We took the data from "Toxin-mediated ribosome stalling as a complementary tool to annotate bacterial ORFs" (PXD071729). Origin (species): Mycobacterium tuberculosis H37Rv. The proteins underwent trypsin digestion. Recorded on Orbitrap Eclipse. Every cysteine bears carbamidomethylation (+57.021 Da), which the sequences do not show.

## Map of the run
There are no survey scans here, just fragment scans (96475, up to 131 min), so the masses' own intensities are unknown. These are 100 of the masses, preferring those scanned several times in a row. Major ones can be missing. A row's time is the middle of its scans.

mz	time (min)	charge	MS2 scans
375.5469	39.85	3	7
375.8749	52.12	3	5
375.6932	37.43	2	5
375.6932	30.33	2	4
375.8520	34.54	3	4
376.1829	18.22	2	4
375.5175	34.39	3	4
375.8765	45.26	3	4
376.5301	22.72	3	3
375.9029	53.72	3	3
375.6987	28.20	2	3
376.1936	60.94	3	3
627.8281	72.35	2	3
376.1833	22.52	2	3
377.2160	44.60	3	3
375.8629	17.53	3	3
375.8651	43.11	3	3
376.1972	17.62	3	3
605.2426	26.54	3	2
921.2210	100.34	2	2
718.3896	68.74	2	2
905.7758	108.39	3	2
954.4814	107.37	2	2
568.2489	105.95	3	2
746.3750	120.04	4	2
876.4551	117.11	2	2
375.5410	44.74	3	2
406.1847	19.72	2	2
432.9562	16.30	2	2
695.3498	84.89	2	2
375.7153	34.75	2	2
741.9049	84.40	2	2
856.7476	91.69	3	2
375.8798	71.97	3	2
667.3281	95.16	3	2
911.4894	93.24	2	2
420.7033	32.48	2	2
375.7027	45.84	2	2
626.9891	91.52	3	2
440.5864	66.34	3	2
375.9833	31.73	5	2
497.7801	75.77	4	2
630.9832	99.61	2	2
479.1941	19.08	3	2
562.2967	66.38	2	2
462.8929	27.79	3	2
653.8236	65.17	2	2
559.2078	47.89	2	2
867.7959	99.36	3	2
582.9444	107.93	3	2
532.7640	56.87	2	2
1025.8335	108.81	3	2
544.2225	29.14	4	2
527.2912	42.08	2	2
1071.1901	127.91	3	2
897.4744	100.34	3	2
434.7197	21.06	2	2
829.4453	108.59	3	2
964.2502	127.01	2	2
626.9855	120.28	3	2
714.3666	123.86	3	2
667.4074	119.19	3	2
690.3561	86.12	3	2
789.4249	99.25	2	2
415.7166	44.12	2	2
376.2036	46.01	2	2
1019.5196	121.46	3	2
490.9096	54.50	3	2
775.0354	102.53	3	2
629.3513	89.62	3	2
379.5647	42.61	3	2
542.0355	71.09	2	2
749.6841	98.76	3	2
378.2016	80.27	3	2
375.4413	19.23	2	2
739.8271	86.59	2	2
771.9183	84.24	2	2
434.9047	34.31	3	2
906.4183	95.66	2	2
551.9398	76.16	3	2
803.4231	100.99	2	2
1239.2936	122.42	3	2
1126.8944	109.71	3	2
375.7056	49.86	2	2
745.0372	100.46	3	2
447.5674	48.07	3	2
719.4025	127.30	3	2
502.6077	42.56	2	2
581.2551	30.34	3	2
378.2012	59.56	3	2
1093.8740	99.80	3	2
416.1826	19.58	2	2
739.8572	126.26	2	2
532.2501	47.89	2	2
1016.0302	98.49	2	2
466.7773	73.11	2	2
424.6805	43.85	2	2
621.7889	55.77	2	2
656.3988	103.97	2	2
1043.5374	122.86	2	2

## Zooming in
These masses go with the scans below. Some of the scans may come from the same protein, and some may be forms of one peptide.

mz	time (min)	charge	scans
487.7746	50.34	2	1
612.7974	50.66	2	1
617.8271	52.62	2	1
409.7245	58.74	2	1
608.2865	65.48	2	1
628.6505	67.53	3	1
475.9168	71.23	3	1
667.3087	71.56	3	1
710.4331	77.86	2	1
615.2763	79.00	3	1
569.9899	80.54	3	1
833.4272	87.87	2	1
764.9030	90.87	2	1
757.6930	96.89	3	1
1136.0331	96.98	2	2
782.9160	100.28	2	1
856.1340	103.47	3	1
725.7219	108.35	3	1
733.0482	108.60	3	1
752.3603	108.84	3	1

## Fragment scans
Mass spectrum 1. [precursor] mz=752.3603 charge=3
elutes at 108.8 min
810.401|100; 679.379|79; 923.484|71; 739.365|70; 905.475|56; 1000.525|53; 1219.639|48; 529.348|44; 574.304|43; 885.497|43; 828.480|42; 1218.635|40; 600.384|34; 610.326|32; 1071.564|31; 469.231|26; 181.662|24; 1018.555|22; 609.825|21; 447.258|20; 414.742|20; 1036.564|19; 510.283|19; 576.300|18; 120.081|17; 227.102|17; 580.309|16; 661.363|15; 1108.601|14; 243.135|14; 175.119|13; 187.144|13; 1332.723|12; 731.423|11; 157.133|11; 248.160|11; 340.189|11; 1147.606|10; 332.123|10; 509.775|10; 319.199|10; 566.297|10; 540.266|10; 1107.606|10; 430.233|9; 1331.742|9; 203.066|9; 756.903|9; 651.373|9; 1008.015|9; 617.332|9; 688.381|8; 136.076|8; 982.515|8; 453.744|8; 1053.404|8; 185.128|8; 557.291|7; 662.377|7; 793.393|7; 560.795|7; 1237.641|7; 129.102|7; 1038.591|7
Ranking:
1. DSFGEDYGVTIADGPMAGLLAR	probable, 90%
Source protein: Thiol peroxidase (tpx, P9WG35)
Annotation: 175.12 [y1], 529.35 [y5], 600.38 [y6], 731.42 [y7], 828.48 [y8], 414.74 [y8^2+], 885.50 [y9], 1000.53 [y10], 1071.56 [y11], 203.07 [b2], 982.52 [y10-18], 332.12 [b3-18], 1053.40 [b10-18], 120.08 [F immonium], 136.08 [Y immonium]
Likely also present: LHTLDVPELEALLAYEQATK (3+), giving 248.16 [y2], 319.20 [y3], 447.26 [y4], 576.30 [y5], 580.31 [b5], 679.38 [b6], 739.37 [y6], 810.40 [y7], 905.48 [b8], 923.48 [y8], 1018.56 [b9], 1036.56 [y9], 1107.61 [y10], 1147.61 [b10], 1218.64 [b11]

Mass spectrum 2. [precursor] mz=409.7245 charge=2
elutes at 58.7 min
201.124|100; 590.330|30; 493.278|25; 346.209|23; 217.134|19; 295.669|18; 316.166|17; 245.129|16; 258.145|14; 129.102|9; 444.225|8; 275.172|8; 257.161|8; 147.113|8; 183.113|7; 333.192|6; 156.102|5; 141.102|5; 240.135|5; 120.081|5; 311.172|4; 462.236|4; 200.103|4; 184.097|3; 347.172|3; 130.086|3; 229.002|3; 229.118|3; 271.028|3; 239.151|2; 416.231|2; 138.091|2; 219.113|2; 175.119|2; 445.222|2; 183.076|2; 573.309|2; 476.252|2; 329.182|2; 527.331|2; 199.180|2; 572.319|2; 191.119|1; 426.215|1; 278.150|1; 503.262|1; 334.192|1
Ranking:
1. DLPFAQK	confident, 99%
Source protein: Thiol peroxidase (tpx, P9WG35)
Annotation: 147.11 [y1], 275.17 [y2], 346.21 [y3], 493.28 [y4], 590.33 [y5], 295.67 [y5^2+], 229.12 [b2], 129.10 [y1-18], 130.09 [y1-17], 257.16 [y2-18], 258.15 [y2-17], 329.18 [y3-17], 476.25 [y4-17], 573.31 [y5-17], 201.12 [a2], 191.12 [int. FA-28], 200.10 [int. AQ], 217.13 [int. PF-28], 219.11 [int. FA], 245.13 [int. PF], 316.17 [int. PFA], 347.17 [int. FAQ], 444.23 [int. PFAQ], 120.08 [F immonium]

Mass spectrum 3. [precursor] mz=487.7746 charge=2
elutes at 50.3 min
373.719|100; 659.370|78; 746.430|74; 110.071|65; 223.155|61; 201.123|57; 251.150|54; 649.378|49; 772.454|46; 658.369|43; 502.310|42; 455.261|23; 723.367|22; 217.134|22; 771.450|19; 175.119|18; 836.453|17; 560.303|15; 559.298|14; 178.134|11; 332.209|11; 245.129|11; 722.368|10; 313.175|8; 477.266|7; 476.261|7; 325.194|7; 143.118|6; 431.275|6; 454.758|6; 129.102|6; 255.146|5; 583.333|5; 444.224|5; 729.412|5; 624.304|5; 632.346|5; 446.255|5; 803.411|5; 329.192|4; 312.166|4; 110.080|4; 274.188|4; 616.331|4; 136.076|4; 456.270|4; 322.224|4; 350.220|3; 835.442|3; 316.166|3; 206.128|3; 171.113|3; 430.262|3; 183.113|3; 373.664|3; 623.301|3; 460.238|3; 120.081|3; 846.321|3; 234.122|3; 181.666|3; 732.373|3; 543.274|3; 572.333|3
Relative to scan 2, this peptide measures about 156.10 Da heavier. Moved by the same mass, divided by the ion's charge: that scan's y2 to 431.28 (y3 here), y3 to 502.31 (y4 here), y4 to 649.38 (y5 here), y5 to 746.43 (y6 here), y5^2+ to 373.72 (y6^2+ here).
Ranking:
1. DLPFAQKR	confident, 99%
Source protein: Thiol peroxidase (tpx, P9WG35)
Annotation: 175.12 [y1], 431.28 [y3], 502.31 [y4], 649.38 [y5], 325.19 [y5^2+], 746.43 [y6], 373.72 [y6^2+], 430.26 [y7^2+], 632.35 [y5-17], 729.41 [y6-17], 201.12 [a2], 316.17 [int. PFA], 444.22 [int. PFAQ], 120.08 [F immonium]
Likely also present: HLVM[+15.9949]FGPR (2+), giving 251.15 [b2], 329.19 [y3], 350.22 [b3], 476.26 [y4], 623.30 [y5], 722.37 [y6]

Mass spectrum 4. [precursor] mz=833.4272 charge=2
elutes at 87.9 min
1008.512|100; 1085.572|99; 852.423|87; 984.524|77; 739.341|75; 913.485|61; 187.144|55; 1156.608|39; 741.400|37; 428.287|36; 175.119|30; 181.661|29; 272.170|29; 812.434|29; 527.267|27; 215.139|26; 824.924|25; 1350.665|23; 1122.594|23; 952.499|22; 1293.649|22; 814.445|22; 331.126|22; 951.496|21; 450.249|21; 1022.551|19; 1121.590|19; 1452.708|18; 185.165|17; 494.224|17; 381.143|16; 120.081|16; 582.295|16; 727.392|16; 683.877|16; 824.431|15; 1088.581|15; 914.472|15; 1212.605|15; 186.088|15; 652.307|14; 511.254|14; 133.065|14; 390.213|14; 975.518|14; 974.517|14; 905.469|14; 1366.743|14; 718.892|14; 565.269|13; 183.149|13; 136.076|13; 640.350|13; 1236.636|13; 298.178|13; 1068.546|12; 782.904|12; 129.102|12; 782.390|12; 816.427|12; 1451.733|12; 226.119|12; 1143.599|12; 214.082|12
Ranking:
1. TLTGGDLGVISSDQFR	confident, 99%
Source protein: Thiol peroxidase (tpx, P9WG35)
Annotation: 175.12 [y1], 450.25 [y3], 565.27 [y4], 652.31 [y5], 739.34 [y6], 852.42 [y7], 951.50 [y8], 1008.51 [y9], 1121.59 [y10], 1236.64 [y11], 1293.65 [y12], 1350.67 [y13], 1451.73 [y14], 782.90 [y15^2+], 215.14 [b2], 814.45 [b9], 298.18 [b3-18], 187.14 [a2], 824.43 [p-18^2+], 824.92 [p-17^2+], 331.13 [int. SDQ], 120.08 [F immonium], 952.50 [y8 isotope], 1122.59 [y10 isotope]

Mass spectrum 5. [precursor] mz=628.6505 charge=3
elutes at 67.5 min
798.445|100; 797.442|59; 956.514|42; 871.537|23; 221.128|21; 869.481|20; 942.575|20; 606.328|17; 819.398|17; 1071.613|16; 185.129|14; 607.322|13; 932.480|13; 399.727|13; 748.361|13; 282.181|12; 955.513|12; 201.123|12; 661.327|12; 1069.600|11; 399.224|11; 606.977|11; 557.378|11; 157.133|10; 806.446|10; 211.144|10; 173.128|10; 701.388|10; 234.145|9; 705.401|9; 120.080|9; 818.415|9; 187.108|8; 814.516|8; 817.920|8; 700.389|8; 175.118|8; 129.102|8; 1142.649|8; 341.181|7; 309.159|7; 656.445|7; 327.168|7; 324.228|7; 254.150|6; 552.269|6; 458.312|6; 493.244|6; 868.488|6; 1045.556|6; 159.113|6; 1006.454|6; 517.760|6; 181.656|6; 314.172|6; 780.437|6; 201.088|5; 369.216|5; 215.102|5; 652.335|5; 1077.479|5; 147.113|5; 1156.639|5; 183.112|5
Ranking:
1. TFDERAAASGATVLCVSK selected as M+1	probable, 90%
Source protein: Thiol peroxidase (tpx, P9WG35)
Annotation: 147.11 [y1], 234.15 [y2], 493.24 [y4], 606.33 [y5], 705.40 [y6], 806.45 [y7], 817.92 [y16^2+], 1006.45 [b10], 129.10 [y1-18], 221.13 [a2], 120.08 [F immonium], 818.42 [y16^2+ isotope]

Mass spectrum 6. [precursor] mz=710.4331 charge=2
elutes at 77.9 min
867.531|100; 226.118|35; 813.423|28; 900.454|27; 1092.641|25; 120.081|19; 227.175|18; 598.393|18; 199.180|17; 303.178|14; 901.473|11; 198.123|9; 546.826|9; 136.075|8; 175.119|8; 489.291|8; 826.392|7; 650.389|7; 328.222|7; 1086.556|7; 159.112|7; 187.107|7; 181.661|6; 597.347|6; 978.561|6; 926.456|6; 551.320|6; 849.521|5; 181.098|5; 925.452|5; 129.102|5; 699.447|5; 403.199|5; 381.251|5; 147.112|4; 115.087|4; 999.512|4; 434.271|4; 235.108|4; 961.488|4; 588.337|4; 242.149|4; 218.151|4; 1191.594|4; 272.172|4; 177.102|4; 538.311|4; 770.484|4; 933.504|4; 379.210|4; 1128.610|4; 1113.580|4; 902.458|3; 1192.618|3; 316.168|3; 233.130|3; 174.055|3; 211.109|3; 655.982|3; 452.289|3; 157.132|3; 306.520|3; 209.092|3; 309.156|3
Ranking:
1. LLTPQPATPLAVAK	confident, 99%
Source protein: Polyphosphate glucokinase (ppgK, P9WIN1)
Annotation: 147.11 [y1], 218.15 [y2], 598.39 [y6], 699.45 [y7], 770.48 [y8], 867.53 [y9], 434.27 [y9^2+], 1092.64 [y11], 546.83 [y11^2+], 597.35 [y12^2+], 227.18 [b2], 328.22 [b3], 650.39 [b6], 129.10 [y1-18], 849.52 [y9-18], 978.56 [y10-17], 489.29 [y10-18^2+], 538.31 [y11-17^2+], 588.34 [y12-18^2+], 199.18 [a2], 198.12 [int. PQ-28], 226.12 [int. PQ], 242.15 [int. AVA], 381.25 [int. PLAV], 452.29 [int. PLAVA], 551.32 [int. PATPLA]

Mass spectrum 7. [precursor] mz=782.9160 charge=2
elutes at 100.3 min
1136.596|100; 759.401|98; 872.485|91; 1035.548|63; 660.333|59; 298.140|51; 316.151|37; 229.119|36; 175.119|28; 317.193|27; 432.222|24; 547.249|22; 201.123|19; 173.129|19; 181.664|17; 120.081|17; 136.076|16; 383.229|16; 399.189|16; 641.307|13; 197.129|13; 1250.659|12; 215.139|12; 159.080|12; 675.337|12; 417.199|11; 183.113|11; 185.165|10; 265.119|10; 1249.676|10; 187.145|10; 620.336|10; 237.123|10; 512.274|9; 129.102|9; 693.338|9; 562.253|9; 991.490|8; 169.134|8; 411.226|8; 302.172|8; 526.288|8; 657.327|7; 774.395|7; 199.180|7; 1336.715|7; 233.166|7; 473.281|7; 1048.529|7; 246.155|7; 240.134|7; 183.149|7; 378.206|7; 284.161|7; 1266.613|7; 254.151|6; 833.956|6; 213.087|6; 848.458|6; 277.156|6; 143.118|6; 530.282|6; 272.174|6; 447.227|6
Ranking:
1. LDSITYLVLDDAAR	confident, 99%
Source protein: Oligopeptide-binding protein OppA (oppA, P9WGU5)
Annotation: 175.12 [y1], 246.16 [y2], 317.19 [y3], 432.22 [y4], 547.25 [y5], 660.33 [y6], 759.40 [y7], 872.49 [y8], 1035.55 [y9], 1136.60 [y10], 1249.68 [y11], 1336.72 [y12], 229.12 [b2], 316.15 [b3], 530.28 [b5], 298.14 [b3-18], 411.23 [b4-18], 512.27 [b5-18], 675.34 [b6-18], 201.12 [a2], 774.40 [p-17^2+], 187.15 [int. IT-28], 197.13 [int. IT-18], 215.14 [int. IT], 237.12 [int. TY-28], 265.12 [int. TY], 277.16 [int. YL], 284.16 [int. SIT-18], 302.17 [int. SIT], 417.20 [int. DSIT], 136.08 [Y immonium]

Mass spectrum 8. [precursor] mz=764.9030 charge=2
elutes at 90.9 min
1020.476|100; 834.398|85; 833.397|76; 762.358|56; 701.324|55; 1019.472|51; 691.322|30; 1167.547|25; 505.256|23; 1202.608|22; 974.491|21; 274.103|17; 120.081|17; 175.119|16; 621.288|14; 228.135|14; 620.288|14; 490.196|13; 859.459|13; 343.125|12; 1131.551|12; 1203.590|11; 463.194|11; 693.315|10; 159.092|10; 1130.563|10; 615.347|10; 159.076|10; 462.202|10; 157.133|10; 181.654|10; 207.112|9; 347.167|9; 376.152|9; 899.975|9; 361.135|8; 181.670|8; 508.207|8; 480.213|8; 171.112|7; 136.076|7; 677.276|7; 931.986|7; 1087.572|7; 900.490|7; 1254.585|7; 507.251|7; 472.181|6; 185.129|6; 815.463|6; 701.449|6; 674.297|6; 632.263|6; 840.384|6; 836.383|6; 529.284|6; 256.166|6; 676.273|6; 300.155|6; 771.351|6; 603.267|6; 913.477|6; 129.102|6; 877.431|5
Ranking:
1. GGIVDLDTGQLIGDR	probable, 90%
Source protein: Polyphosphate glucokinase (ppgK, P9WIN1)
Annotation: 175.12 [y1], 347.17 [y3], 859.46 [y8], 974.49 [y9], 1087.57 [y10], 1202.61 [y11], 228.14 [b3]
Likely also present: TGDSFWAAADQMAR (2+), giving 159.08 [b2], 274.10 [b3], 361.14 [b4], 505.26 [y4], 508.21 [b5], 691.32 [y6], 762.36 [y7], 833.40 [y8], 1019.47 [y9]

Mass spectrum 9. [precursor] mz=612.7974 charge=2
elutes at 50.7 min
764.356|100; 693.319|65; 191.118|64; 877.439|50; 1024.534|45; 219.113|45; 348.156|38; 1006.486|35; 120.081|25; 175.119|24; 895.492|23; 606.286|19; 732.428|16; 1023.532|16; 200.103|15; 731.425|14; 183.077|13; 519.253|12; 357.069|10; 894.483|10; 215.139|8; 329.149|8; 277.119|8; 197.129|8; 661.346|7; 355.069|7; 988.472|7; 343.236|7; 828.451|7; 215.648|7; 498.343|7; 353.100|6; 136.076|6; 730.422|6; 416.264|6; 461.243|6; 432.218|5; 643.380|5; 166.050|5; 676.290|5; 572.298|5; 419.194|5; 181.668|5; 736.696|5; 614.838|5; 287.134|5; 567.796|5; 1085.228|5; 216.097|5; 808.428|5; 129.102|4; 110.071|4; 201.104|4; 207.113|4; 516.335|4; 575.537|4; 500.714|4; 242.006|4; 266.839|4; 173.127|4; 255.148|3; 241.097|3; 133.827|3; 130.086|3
Ranking:
1. AFEIASSSGAER	confident, 99%
Source protein: Oligopeptide-binding protein OppA (oppA, P9WGU5)
Annotation: 175.12 [y1], 432.22 [y4], 519.25 [y5], 606.29 [y6], 693.32 [y7], 764.36 [y8], 877.44 [y9], 1006.49 [y10], 219.11 [b2], 348.16 [b3], 461.24 [b4], 287.13 [y2-17], 676.29 [y7-17], 988.47 [y10-18], 201.10 [b2-18], 191.12 [a2], 216.10 [int. SGA], 277.12 [int. FE], 120.08 [F immonium]

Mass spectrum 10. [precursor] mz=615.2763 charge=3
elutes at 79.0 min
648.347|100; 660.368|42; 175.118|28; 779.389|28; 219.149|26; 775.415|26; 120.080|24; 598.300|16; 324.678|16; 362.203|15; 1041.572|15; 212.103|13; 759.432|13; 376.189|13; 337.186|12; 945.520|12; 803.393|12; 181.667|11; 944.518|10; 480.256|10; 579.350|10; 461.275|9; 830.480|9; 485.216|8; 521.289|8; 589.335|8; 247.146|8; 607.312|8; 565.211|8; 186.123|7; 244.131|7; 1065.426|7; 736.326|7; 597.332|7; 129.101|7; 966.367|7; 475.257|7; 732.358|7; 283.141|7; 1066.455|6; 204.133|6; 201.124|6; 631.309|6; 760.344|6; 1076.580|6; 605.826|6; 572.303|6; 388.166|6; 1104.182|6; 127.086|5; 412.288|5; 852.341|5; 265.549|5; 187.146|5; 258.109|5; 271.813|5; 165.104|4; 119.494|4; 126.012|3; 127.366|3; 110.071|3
Ranking:
1. FCGAEGTENVMPASAFR	probable, 90%
Source protein: Thiol peroxidase (tpx, P9WG35)
Annotation: 175.12 [y1], 480.26 [y4], 648.35 [y6], 324.68 [y6^2+], 779.39 [y7], 565.21 [b5], 966.37 [b9], 1065.43 [b10], 631.31 [y6-17], 760.34 [y15-17^2+], 258.11 [int. GAE], 120.08 [F immonium]
Likely also present: FVEVAADAPNAVAQVSAGK (3+), giving 204.13 [y2], 247.15 [b2], 362.20 [y4], 376.19 [b3], 461.28 [y5], 475.26 [b4], 589.34 [y6], 660.37 [y7], 732.36 [b7], 759.43 [y8], 803.39 [b8], 830.48 [y9], 944.52 [y10], 1041.57 [y11]

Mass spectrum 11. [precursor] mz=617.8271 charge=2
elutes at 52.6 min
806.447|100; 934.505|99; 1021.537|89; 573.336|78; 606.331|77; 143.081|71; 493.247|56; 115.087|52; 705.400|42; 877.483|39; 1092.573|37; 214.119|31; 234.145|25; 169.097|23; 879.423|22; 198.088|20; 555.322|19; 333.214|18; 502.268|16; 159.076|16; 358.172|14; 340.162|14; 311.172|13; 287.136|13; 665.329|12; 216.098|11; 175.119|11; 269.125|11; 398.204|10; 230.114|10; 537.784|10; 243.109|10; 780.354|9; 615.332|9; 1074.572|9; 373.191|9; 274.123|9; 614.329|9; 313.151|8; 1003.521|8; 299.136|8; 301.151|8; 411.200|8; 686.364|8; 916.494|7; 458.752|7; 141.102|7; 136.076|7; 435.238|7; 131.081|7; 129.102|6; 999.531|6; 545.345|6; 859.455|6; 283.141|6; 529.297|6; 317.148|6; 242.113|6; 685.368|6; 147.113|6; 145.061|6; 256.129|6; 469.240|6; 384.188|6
Ranking:
1. AAASGATVLCVSK	confident, 99%
Source protein: Thiol peroxidase (tpx, P9WG35)
Annotation: 147.11 [y1], 234.15 [y2], 333.21 [y3], 493.25 [y4], 606.33 [y5], 705.40 [y6], 806.45 [y7], 877.48 [y8], 934.51 [y9], 1021.54 [y10], 1092.57 [y11], 143.08 [b2], 214.12 [b3], 301.15 [b4], 358.17 [b5], 129.10 [y1-18], 916.49 [y9-18], 458.75 [y9-18^2+], 1003.52 [y10-18], 502.27 [y10-18^2+], 1074.57 [y11-18], 537.78 [y11-18^2+], 283.14 [b4-18], 340.16 [b5-18], 411.20 [b6-18], 115.09 [a2], 131.08 [int. AS-28], 145.06 [int. SG], 159.08 [int. AS], 198.09 [int. ASG-18], 216.10 [int. ASG], 230.11 [int. AAS], 274.12 [int. LC], 287.14 [int. AASG], 317.15 [int. SGAT], 373.19 [int. VLC]
Likely also present: ANGIVDTEPYR (2+), giving 175.12 [y1], 243.11 [b3], 435.24 [y3], 665.33 [y5], 780.35 [y6], 879.42 [y7]

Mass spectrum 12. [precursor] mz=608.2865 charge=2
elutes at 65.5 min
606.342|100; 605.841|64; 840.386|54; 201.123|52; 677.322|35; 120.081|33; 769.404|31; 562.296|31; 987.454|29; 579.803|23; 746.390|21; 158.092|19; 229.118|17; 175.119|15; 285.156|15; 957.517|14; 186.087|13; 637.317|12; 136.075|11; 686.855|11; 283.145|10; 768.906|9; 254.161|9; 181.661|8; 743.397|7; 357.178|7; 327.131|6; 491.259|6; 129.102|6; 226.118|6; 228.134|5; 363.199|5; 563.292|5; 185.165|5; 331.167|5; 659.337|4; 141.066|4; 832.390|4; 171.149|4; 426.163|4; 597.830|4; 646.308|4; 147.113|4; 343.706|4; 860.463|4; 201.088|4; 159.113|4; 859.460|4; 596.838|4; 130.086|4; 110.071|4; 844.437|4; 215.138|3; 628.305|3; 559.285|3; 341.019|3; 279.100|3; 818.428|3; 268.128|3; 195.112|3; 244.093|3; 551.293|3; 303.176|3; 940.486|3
Ranking:
1. DLFYDAQSTR	confident, 99%
Source protein: Oligopeptide-binding protein OppA (oppA, P9WGU5)
Annotation: 175.12 [y1], 363.20 [y3], 491.26 [y4], 562.30 [y5], 677.32 [y6], 840.39 [y7], 987.45 [y8], 229.12 [b2], 158.09 [y1-17], 201.12 [a2], 426.16 [int. FYD], 120.08 [F immonium], 136.08 [Y immonium]

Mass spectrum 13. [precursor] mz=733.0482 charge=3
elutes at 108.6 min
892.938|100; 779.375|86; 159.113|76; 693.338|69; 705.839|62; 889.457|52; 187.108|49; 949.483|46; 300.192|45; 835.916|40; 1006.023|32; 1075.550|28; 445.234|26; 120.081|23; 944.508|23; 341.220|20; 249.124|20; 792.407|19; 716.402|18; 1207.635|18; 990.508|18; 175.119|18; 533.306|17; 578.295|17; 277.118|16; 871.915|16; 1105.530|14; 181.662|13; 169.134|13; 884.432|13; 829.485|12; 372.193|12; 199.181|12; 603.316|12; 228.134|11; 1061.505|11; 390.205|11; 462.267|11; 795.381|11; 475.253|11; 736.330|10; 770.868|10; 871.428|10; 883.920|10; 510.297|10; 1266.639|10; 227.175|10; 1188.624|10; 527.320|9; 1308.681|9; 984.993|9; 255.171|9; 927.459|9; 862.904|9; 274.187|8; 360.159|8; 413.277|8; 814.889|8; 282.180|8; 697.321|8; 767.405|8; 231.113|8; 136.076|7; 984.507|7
Ranking:
1. SVLLNIFPSVDTPVCATSVR, carrying a sodium ion in place of a proton (+21.982 Da) at an undetermined site	probable, 90%
Source protein: Thiol peroxidase (tpx, P9WG35)
Annotation: 175.12 [y1], 274.19 [y2], 462.27 [y4], 533.31 [y5], 693.34 [y6], 792.41 [y7], 889.46 [y8], 445.23 [y8^2+], 990.51 [y9], 705.84 [y13^2+], 779.38 [y14^2+], 835.92 [y15^2+], 892.94 [y16^2+], 949.48 [y17^2+], 1006.02 [y18^2+], 187.11 [b2], 300.19 [b3], 413.28 [b4], 527.32 [b5], 1207.64 [b11], 1308.68 [b12], 697.32 [y13-17^2+], 884.43 [y16-17^2+], 282.18 [b3-18], 510.30 [b5-17], 159.11 [a2], 199.18 [int. LL-28], 227.18 [int. LL], 228.13 [int. LN], 341.22 [int. LLN], 120.08 [F immonium]

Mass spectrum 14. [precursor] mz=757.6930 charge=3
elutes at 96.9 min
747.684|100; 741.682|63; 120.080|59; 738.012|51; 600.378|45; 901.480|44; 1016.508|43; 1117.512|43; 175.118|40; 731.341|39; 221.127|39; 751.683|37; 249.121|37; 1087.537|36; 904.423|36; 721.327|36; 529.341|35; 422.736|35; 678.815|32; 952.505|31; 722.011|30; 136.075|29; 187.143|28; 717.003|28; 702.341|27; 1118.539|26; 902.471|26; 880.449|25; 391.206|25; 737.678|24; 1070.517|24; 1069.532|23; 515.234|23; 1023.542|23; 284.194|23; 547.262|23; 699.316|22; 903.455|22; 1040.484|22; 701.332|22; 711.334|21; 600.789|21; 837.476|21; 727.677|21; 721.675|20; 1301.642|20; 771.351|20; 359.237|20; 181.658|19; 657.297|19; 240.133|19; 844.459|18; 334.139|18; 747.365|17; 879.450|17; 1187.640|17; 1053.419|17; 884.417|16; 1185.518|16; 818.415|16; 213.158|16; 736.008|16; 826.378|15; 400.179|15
Relative to scan 1, the neutral mass is about 16.00 Da heavier. Recurring here: scan 1's y1, y5 and y6. Shifted by that mass, divided by the ion's charge: scan 1's y8 to 844.46, y8^2+ to 422.74, y9 to 901.48, y10 to 1016.51.
Ranking:
1. DSFGEDYGVTIADGPM[+15.9949]AGLLAR	probable, 90%
Source protein: Thiol peroxidase (tpx, P9WG35)
Annotation: 175.12 [y1], 359.24 [y3], 529.34 [y5], 600.38 [y6], 844.46 [y8], 422.74 [y8^2+], 901.48 [y9], 1016.51 [y10], 1069.53 [y11-18], 1070.52 [y11-17], 751.68 [p-18^3+], 284.19 [int. GLL], 334.14 [int. FGE], 120.08 [F immonium], 136.08 [Y immonium]

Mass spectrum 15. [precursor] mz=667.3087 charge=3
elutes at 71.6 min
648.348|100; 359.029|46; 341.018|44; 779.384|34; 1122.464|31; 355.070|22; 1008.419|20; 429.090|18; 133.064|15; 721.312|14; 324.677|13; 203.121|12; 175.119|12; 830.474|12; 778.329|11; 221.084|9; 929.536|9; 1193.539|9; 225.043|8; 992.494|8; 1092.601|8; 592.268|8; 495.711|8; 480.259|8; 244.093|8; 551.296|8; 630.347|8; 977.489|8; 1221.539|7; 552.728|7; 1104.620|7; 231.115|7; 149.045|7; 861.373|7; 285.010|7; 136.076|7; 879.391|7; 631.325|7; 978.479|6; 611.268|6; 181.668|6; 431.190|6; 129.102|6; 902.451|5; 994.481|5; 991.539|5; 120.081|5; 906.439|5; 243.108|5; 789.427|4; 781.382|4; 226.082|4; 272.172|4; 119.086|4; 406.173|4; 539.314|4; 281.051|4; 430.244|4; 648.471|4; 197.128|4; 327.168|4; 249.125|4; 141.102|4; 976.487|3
Relative to scan 10, the neutral mass is about 156.10 Da heavier. Recurring here: scan 10's y1, y4, y6, y6^2+ and y7. Shifted by that mass: that scan's b5 to 721.31 (b6 here), b9 to 1122.46 (b10 here), b10 to 1221.54 (b11 here).
Ranking:
1. RFCGAEGTENVMPASAFR	confident, 99%
Source protein: Thiol peroxidase (tpx, P9WG35)
Annotation: 175.12 [y1], 480.26 [y4], 551.30 [y5], 648.35 [y6], 324.68 [y6^2+], 779.38 [y7], 992.49 [y9], 592.27 [b5], 721.31 [b6], 778.33 [b7], 879.39 [b8], 1008.42 [b9], 1122.46 [b10], 1221.54 [b11], 611.27 [b11^2+], 630.35 [y6-18], 631.33 [y6-17], 861.37 [b8-18], 431.19 [b8-18^2+], 495.71 [b9-18^2+], 552.73 [b10-18^2+], 1193.54 [a11], 203.12 [int. VM-28], 226.08 [int. EN-18], 231.12 [int. VM], 244.09 [int. EN], 327.17 [int. PASA], 120.08 [F immonium]

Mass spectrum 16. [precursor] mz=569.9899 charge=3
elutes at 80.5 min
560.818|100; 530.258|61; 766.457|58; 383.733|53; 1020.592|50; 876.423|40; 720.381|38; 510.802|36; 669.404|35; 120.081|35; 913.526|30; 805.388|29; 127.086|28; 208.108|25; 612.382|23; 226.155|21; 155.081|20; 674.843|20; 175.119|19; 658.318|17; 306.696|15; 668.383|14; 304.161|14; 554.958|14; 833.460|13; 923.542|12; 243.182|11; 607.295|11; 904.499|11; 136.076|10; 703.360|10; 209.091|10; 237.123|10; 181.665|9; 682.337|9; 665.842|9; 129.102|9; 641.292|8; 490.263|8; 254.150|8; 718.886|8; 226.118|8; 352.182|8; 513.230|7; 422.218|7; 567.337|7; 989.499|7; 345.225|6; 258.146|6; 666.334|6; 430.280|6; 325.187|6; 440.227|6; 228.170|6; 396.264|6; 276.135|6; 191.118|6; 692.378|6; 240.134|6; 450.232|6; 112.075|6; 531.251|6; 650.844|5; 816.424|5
Ranking:
1. GPLGVTYPGVVTHGVVR	confident, 99%
Source protein: Polyphosphate glucokinase (ppgK, P9WIN1)
Annotation: 175.12 [y1], 430.28 [y4], 567.34 [y5], 668.38 [y6], 923.54 [y9], 1020.59 [y10], 510.80 [y10^2+], 155.08 [b2], 325.19 [b4], 127.09 [a2], 136.08 [Y immonium]
Likely also present: GQHVANLLAFQPEER (3+), giving 304.16 [y2], 530.26 [y4], 607.30 [b6], 658.32 [y5], 720.38 [b7], 805.39 [y6], 833.46 [b8], 876.42 [y7], 904.50 [b9], 989.50 [y8]

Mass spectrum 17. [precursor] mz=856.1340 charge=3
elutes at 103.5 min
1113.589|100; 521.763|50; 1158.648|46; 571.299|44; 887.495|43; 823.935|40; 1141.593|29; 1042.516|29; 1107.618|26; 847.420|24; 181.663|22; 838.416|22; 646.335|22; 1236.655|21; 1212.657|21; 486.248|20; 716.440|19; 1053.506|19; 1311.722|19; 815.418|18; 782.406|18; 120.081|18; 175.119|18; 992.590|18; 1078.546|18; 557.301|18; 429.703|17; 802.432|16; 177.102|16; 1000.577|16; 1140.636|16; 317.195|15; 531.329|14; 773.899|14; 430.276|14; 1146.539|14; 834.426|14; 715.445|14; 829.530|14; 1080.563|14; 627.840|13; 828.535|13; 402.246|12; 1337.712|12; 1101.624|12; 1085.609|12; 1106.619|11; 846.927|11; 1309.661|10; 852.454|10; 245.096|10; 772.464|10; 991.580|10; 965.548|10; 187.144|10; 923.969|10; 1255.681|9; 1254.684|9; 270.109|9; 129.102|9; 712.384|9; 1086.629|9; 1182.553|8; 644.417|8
Ranking:
1. LPALQNNTIDATGVGTLDQLTIAAR	confident, 99%
Source protein: Oligopeptide-binding protein OppA (oppA, P9WGU5)
Annotation: 175.12 [y1], 317.20 [y3], 430.28 [y4], 531.33 [y5], 644.42 [y6], 772.46 [y7], 887.50 [y8], 1000.58 [y9], 1101.62 [y10], 1158.65 [y11], 852.45 [b8], 965.55 [b9], 1080.56 [b10], 1309.66 [b13], 1140.64 [y11-18]
Likely also present: RISSDDSPIAVLVVPTNEELAIAR (3+), giving 1042.52 [b10], 1113.59 [y10], 1212.66 [y11], 1311.72 [y12]

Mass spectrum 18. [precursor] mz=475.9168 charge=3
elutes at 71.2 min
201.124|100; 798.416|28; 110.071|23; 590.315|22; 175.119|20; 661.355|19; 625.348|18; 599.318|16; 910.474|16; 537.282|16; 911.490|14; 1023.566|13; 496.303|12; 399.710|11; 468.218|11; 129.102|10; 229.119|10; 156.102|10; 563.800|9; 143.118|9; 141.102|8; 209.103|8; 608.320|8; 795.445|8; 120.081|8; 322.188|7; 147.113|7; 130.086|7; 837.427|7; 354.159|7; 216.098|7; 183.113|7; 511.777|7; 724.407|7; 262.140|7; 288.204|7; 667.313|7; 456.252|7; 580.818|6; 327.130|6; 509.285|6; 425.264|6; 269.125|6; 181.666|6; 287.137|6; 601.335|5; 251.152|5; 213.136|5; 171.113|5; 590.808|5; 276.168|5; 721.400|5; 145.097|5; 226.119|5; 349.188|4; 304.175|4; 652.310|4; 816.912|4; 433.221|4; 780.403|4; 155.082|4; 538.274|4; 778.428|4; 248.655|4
Ranking:
1. DIASQIHAISGADK	confident, 99%
Source protein: Oligopeptide-binding protein OppA (oppA, P9WGU5)
Annotation: 147.11 [y1], 262.14 [y2], 590.32 [y6], 661.36 [y7], 798.42 [y8], 399.71 [y8^2+], 911.49 [y9], 456.25 [y9^2+], 563.80 [y11^2+], 599.32 [y12^2+], 229.12 [b2], 129.10 [y1-18], 130.09 [y1-17], 780.40 [y8-18], 590.81 [y12-17^2+], 538.27 [b11-18^2+], 201.12 [a2], 209.10 [int. HA], 216.10 [int. SQ], 251.15 [int. IH], 269.13 [int. ASQ-18], 287.14 [int. ASQ], 322.19 [int. IHA], 110.07 [H immonium]

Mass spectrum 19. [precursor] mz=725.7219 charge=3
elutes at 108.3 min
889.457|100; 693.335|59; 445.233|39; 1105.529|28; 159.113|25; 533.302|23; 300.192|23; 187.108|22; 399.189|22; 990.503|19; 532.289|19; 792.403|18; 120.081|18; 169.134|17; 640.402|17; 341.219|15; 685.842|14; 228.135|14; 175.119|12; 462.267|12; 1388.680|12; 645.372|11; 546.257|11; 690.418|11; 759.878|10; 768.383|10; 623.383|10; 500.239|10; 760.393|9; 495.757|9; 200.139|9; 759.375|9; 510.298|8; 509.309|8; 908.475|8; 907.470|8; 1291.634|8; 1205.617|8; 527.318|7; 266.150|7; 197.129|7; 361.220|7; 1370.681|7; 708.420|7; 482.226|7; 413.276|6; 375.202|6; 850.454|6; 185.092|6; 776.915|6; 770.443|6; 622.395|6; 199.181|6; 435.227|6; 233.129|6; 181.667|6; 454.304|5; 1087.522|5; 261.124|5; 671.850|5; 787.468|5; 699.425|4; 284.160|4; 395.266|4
Relative to scan 13, the neutral mass is about 21.98 Da lighter. The peaks in common include scan 13's y1, y4, y5, y6, y7, y8, y8^2+ and y9. Moved by the same mass, divided by the ion's charge: scan 13's y14^2+ to 768.38.
Ranking:
1. SVLLNIFPSVDTPVCATSVR	confident, 99%
Source protein: Thiol peroxidase (tpx, P9WG35)
Annotation: 175.12 [y1], 361.22 [y3], 462.27 [y4], 533.30 [y5], 693.34 [y6], 792.40 [y7], 889.46 [y8], 445.23 [y8^2+], 990.50 [y9], 495.76 [y9^2+], 1105.53 [y10], 1291.63 [y12], 1388.68 [y13], 768.38 [y14^2+], 187.11 [b2], 300.19 [b3], 413.28 [b4], 527.32 [b5], 640.40 [b6], 787.47 [b7], 1087.52 [y10-18], 1370.68 [y13-18], 685.84 [y13-18^2+], 759.38 [y14-18^2+], 395.27 [b4-18], 509.31 [b5-18], 510.30 [b5-17], 622.40 [b6-18], 623.38 [b6-17], 770.44 [b7-17], 159.11 [a2], 169.13 [int. PV-28], 185.09 [int. PS], 197.13 [int. PV], 200.14 [int. LN-28], 228.14 [int. LN], 266.15 [int. PSV-18], 284.16 [int. PSV], 341.22 [int. LLN], 375.20 [int. NIF], 399.19 [int. PSVD], 454.30 [int. LLNI], 500.24 [int. PSVDT], 120.08 [F immonium], 759.88 [y14-18^2+ isotope]

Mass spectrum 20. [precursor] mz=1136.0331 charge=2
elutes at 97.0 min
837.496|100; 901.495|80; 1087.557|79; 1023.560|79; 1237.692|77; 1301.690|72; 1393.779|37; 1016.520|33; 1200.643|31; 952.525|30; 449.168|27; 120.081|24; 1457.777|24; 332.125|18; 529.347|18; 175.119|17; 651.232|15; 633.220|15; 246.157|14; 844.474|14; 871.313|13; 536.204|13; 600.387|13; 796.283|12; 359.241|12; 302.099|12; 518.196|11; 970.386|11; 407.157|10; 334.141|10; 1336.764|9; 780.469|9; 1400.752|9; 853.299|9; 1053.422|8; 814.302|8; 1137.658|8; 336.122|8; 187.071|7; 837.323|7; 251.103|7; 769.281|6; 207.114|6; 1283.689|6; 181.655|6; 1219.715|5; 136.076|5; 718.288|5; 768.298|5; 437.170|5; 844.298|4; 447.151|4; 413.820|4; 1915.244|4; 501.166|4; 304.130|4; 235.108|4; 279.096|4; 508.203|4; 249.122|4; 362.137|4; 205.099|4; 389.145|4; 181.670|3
Same neutral mass as scan 14, in a different charge state and at about the same time. Shared peaks include that scan's y1, y3, y5, y6, y8, y9 and y10.
Ranking:
1. DSFGEDYGVTIADGPM[+15.9949]AGLLAR	confident, 99%
Source protein: Thiol peroxidase (tpx, P9WG35)
Annotation: 175.12 [y1], 246.16 [y2], 359.24 [y3], 529.35 [y5], 600.39 [y6], 844.47 [y8], 901.50 [y9], 1016.52 [y10], 1087.56 [y11], 1200.64 [y12], 1301.69 [y13], 1400.75 [y14], 1457.78 [y15], 407.16 [b4], 536.20 [b5], 651.23 [b6], 871.31 [b8], 970.39 [b9], 780.47 [y8-64], 837.50 [y9-64], 952.53 [y10-64], 1023.56 [y11-64], 1237.69 [y13-64], 1283.69 [y13-18], 1336.76 [y14-64], 1393.78 [y15-64], 332.13 [b3-18], 389.15 [b4-18], 518.20 [b5-18], 633.22 [b6-18], 796.28 [b7-18], 853.30 [b8-18], 1053.42 [b10-18], 508.20 [a5], 187.07 [int. GE], 205.10 [int. FG], 207.11 [int. SF-28], 235.11 [int. SF], 251.10 [int. DY-28], 279.10 [int. DY], 302.10 [int. GED], 334.14 [int. FGE], 336.12 [int. DYG], 449.17 [int. FGED], 120.08 [F immonium], 136.08 [Y immonium]

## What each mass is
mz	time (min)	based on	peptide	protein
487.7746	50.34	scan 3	DLPFAQKR	tpx
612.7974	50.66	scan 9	AFEIASSSGAER	oppA
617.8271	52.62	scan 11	AAASGATVLCVSK	tpx
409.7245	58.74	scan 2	DLPFAQK	tpx
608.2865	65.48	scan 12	DLFYDAQSTR	oppA
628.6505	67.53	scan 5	TFDERAAASGATVLCVSK selected as M+1	tpx
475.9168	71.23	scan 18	DIASQIHAISGADK	oppA
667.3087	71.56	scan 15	RFCGAEGTENVMPASAFR	tpx
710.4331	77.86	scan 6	LLTPQPATPLAVAK	ppgK
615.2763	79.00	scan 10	FCGAEGTENVMPASAFR	tpx
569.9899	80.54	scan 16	GPLGVTYPGVVTHGVVR	ppgK
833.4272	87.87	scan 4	TLTGGDLGVISSDQFR	tpx
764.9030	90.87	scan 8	GGIVDLDTGQLIGDR	ppgK
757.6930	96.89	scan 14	DSFGEDYGVTIADGPM[+15.9949]AGLLAR	tpx
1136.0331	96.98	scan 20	DSFGEDYGVTIADGPM[+15.9949]AGLLAR	tpx
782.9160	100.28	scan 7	LDSITYLVLDDAAR	oppA
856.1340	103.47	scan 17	LPALQNNTIDATGVGTLDQLTIAAR	oppA
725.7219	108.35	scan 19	SVLLNIFPSVDTPVCATSVR	tpx
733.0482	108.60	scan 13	SVLLNIFPSVDTPVCATSVR + a sodium ion in place of a proton (+21.982 Da) (site open)	tpx
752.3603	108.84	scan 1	DSFGEDYGVTIADGPMAGLLAR	tpx

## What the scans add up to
- Scans 1, 2, 3, 4, 5, 10, 11, 13, 14, 15, 19 and 20: 9 peptides of Thiol peroxidase (tpx, P9WG35). These scans cover residues 28-43 and 46-130 of its 165 residues.
- Scans 6, 8 and 16: 3 peptides of Polyphosphate glucokinase (ppgK, P9WIN1). These scans cover residues 32-46, 49-62 and 75-91 of its 265 residues.
- Scans 7, 9, 12, 17 and 18: 5 peptides of Oligopeptide-binding protein OppA (oppA, P9WGU5). These scans cover residues 174-199, 287-325 and 438-447 of its 591 residues.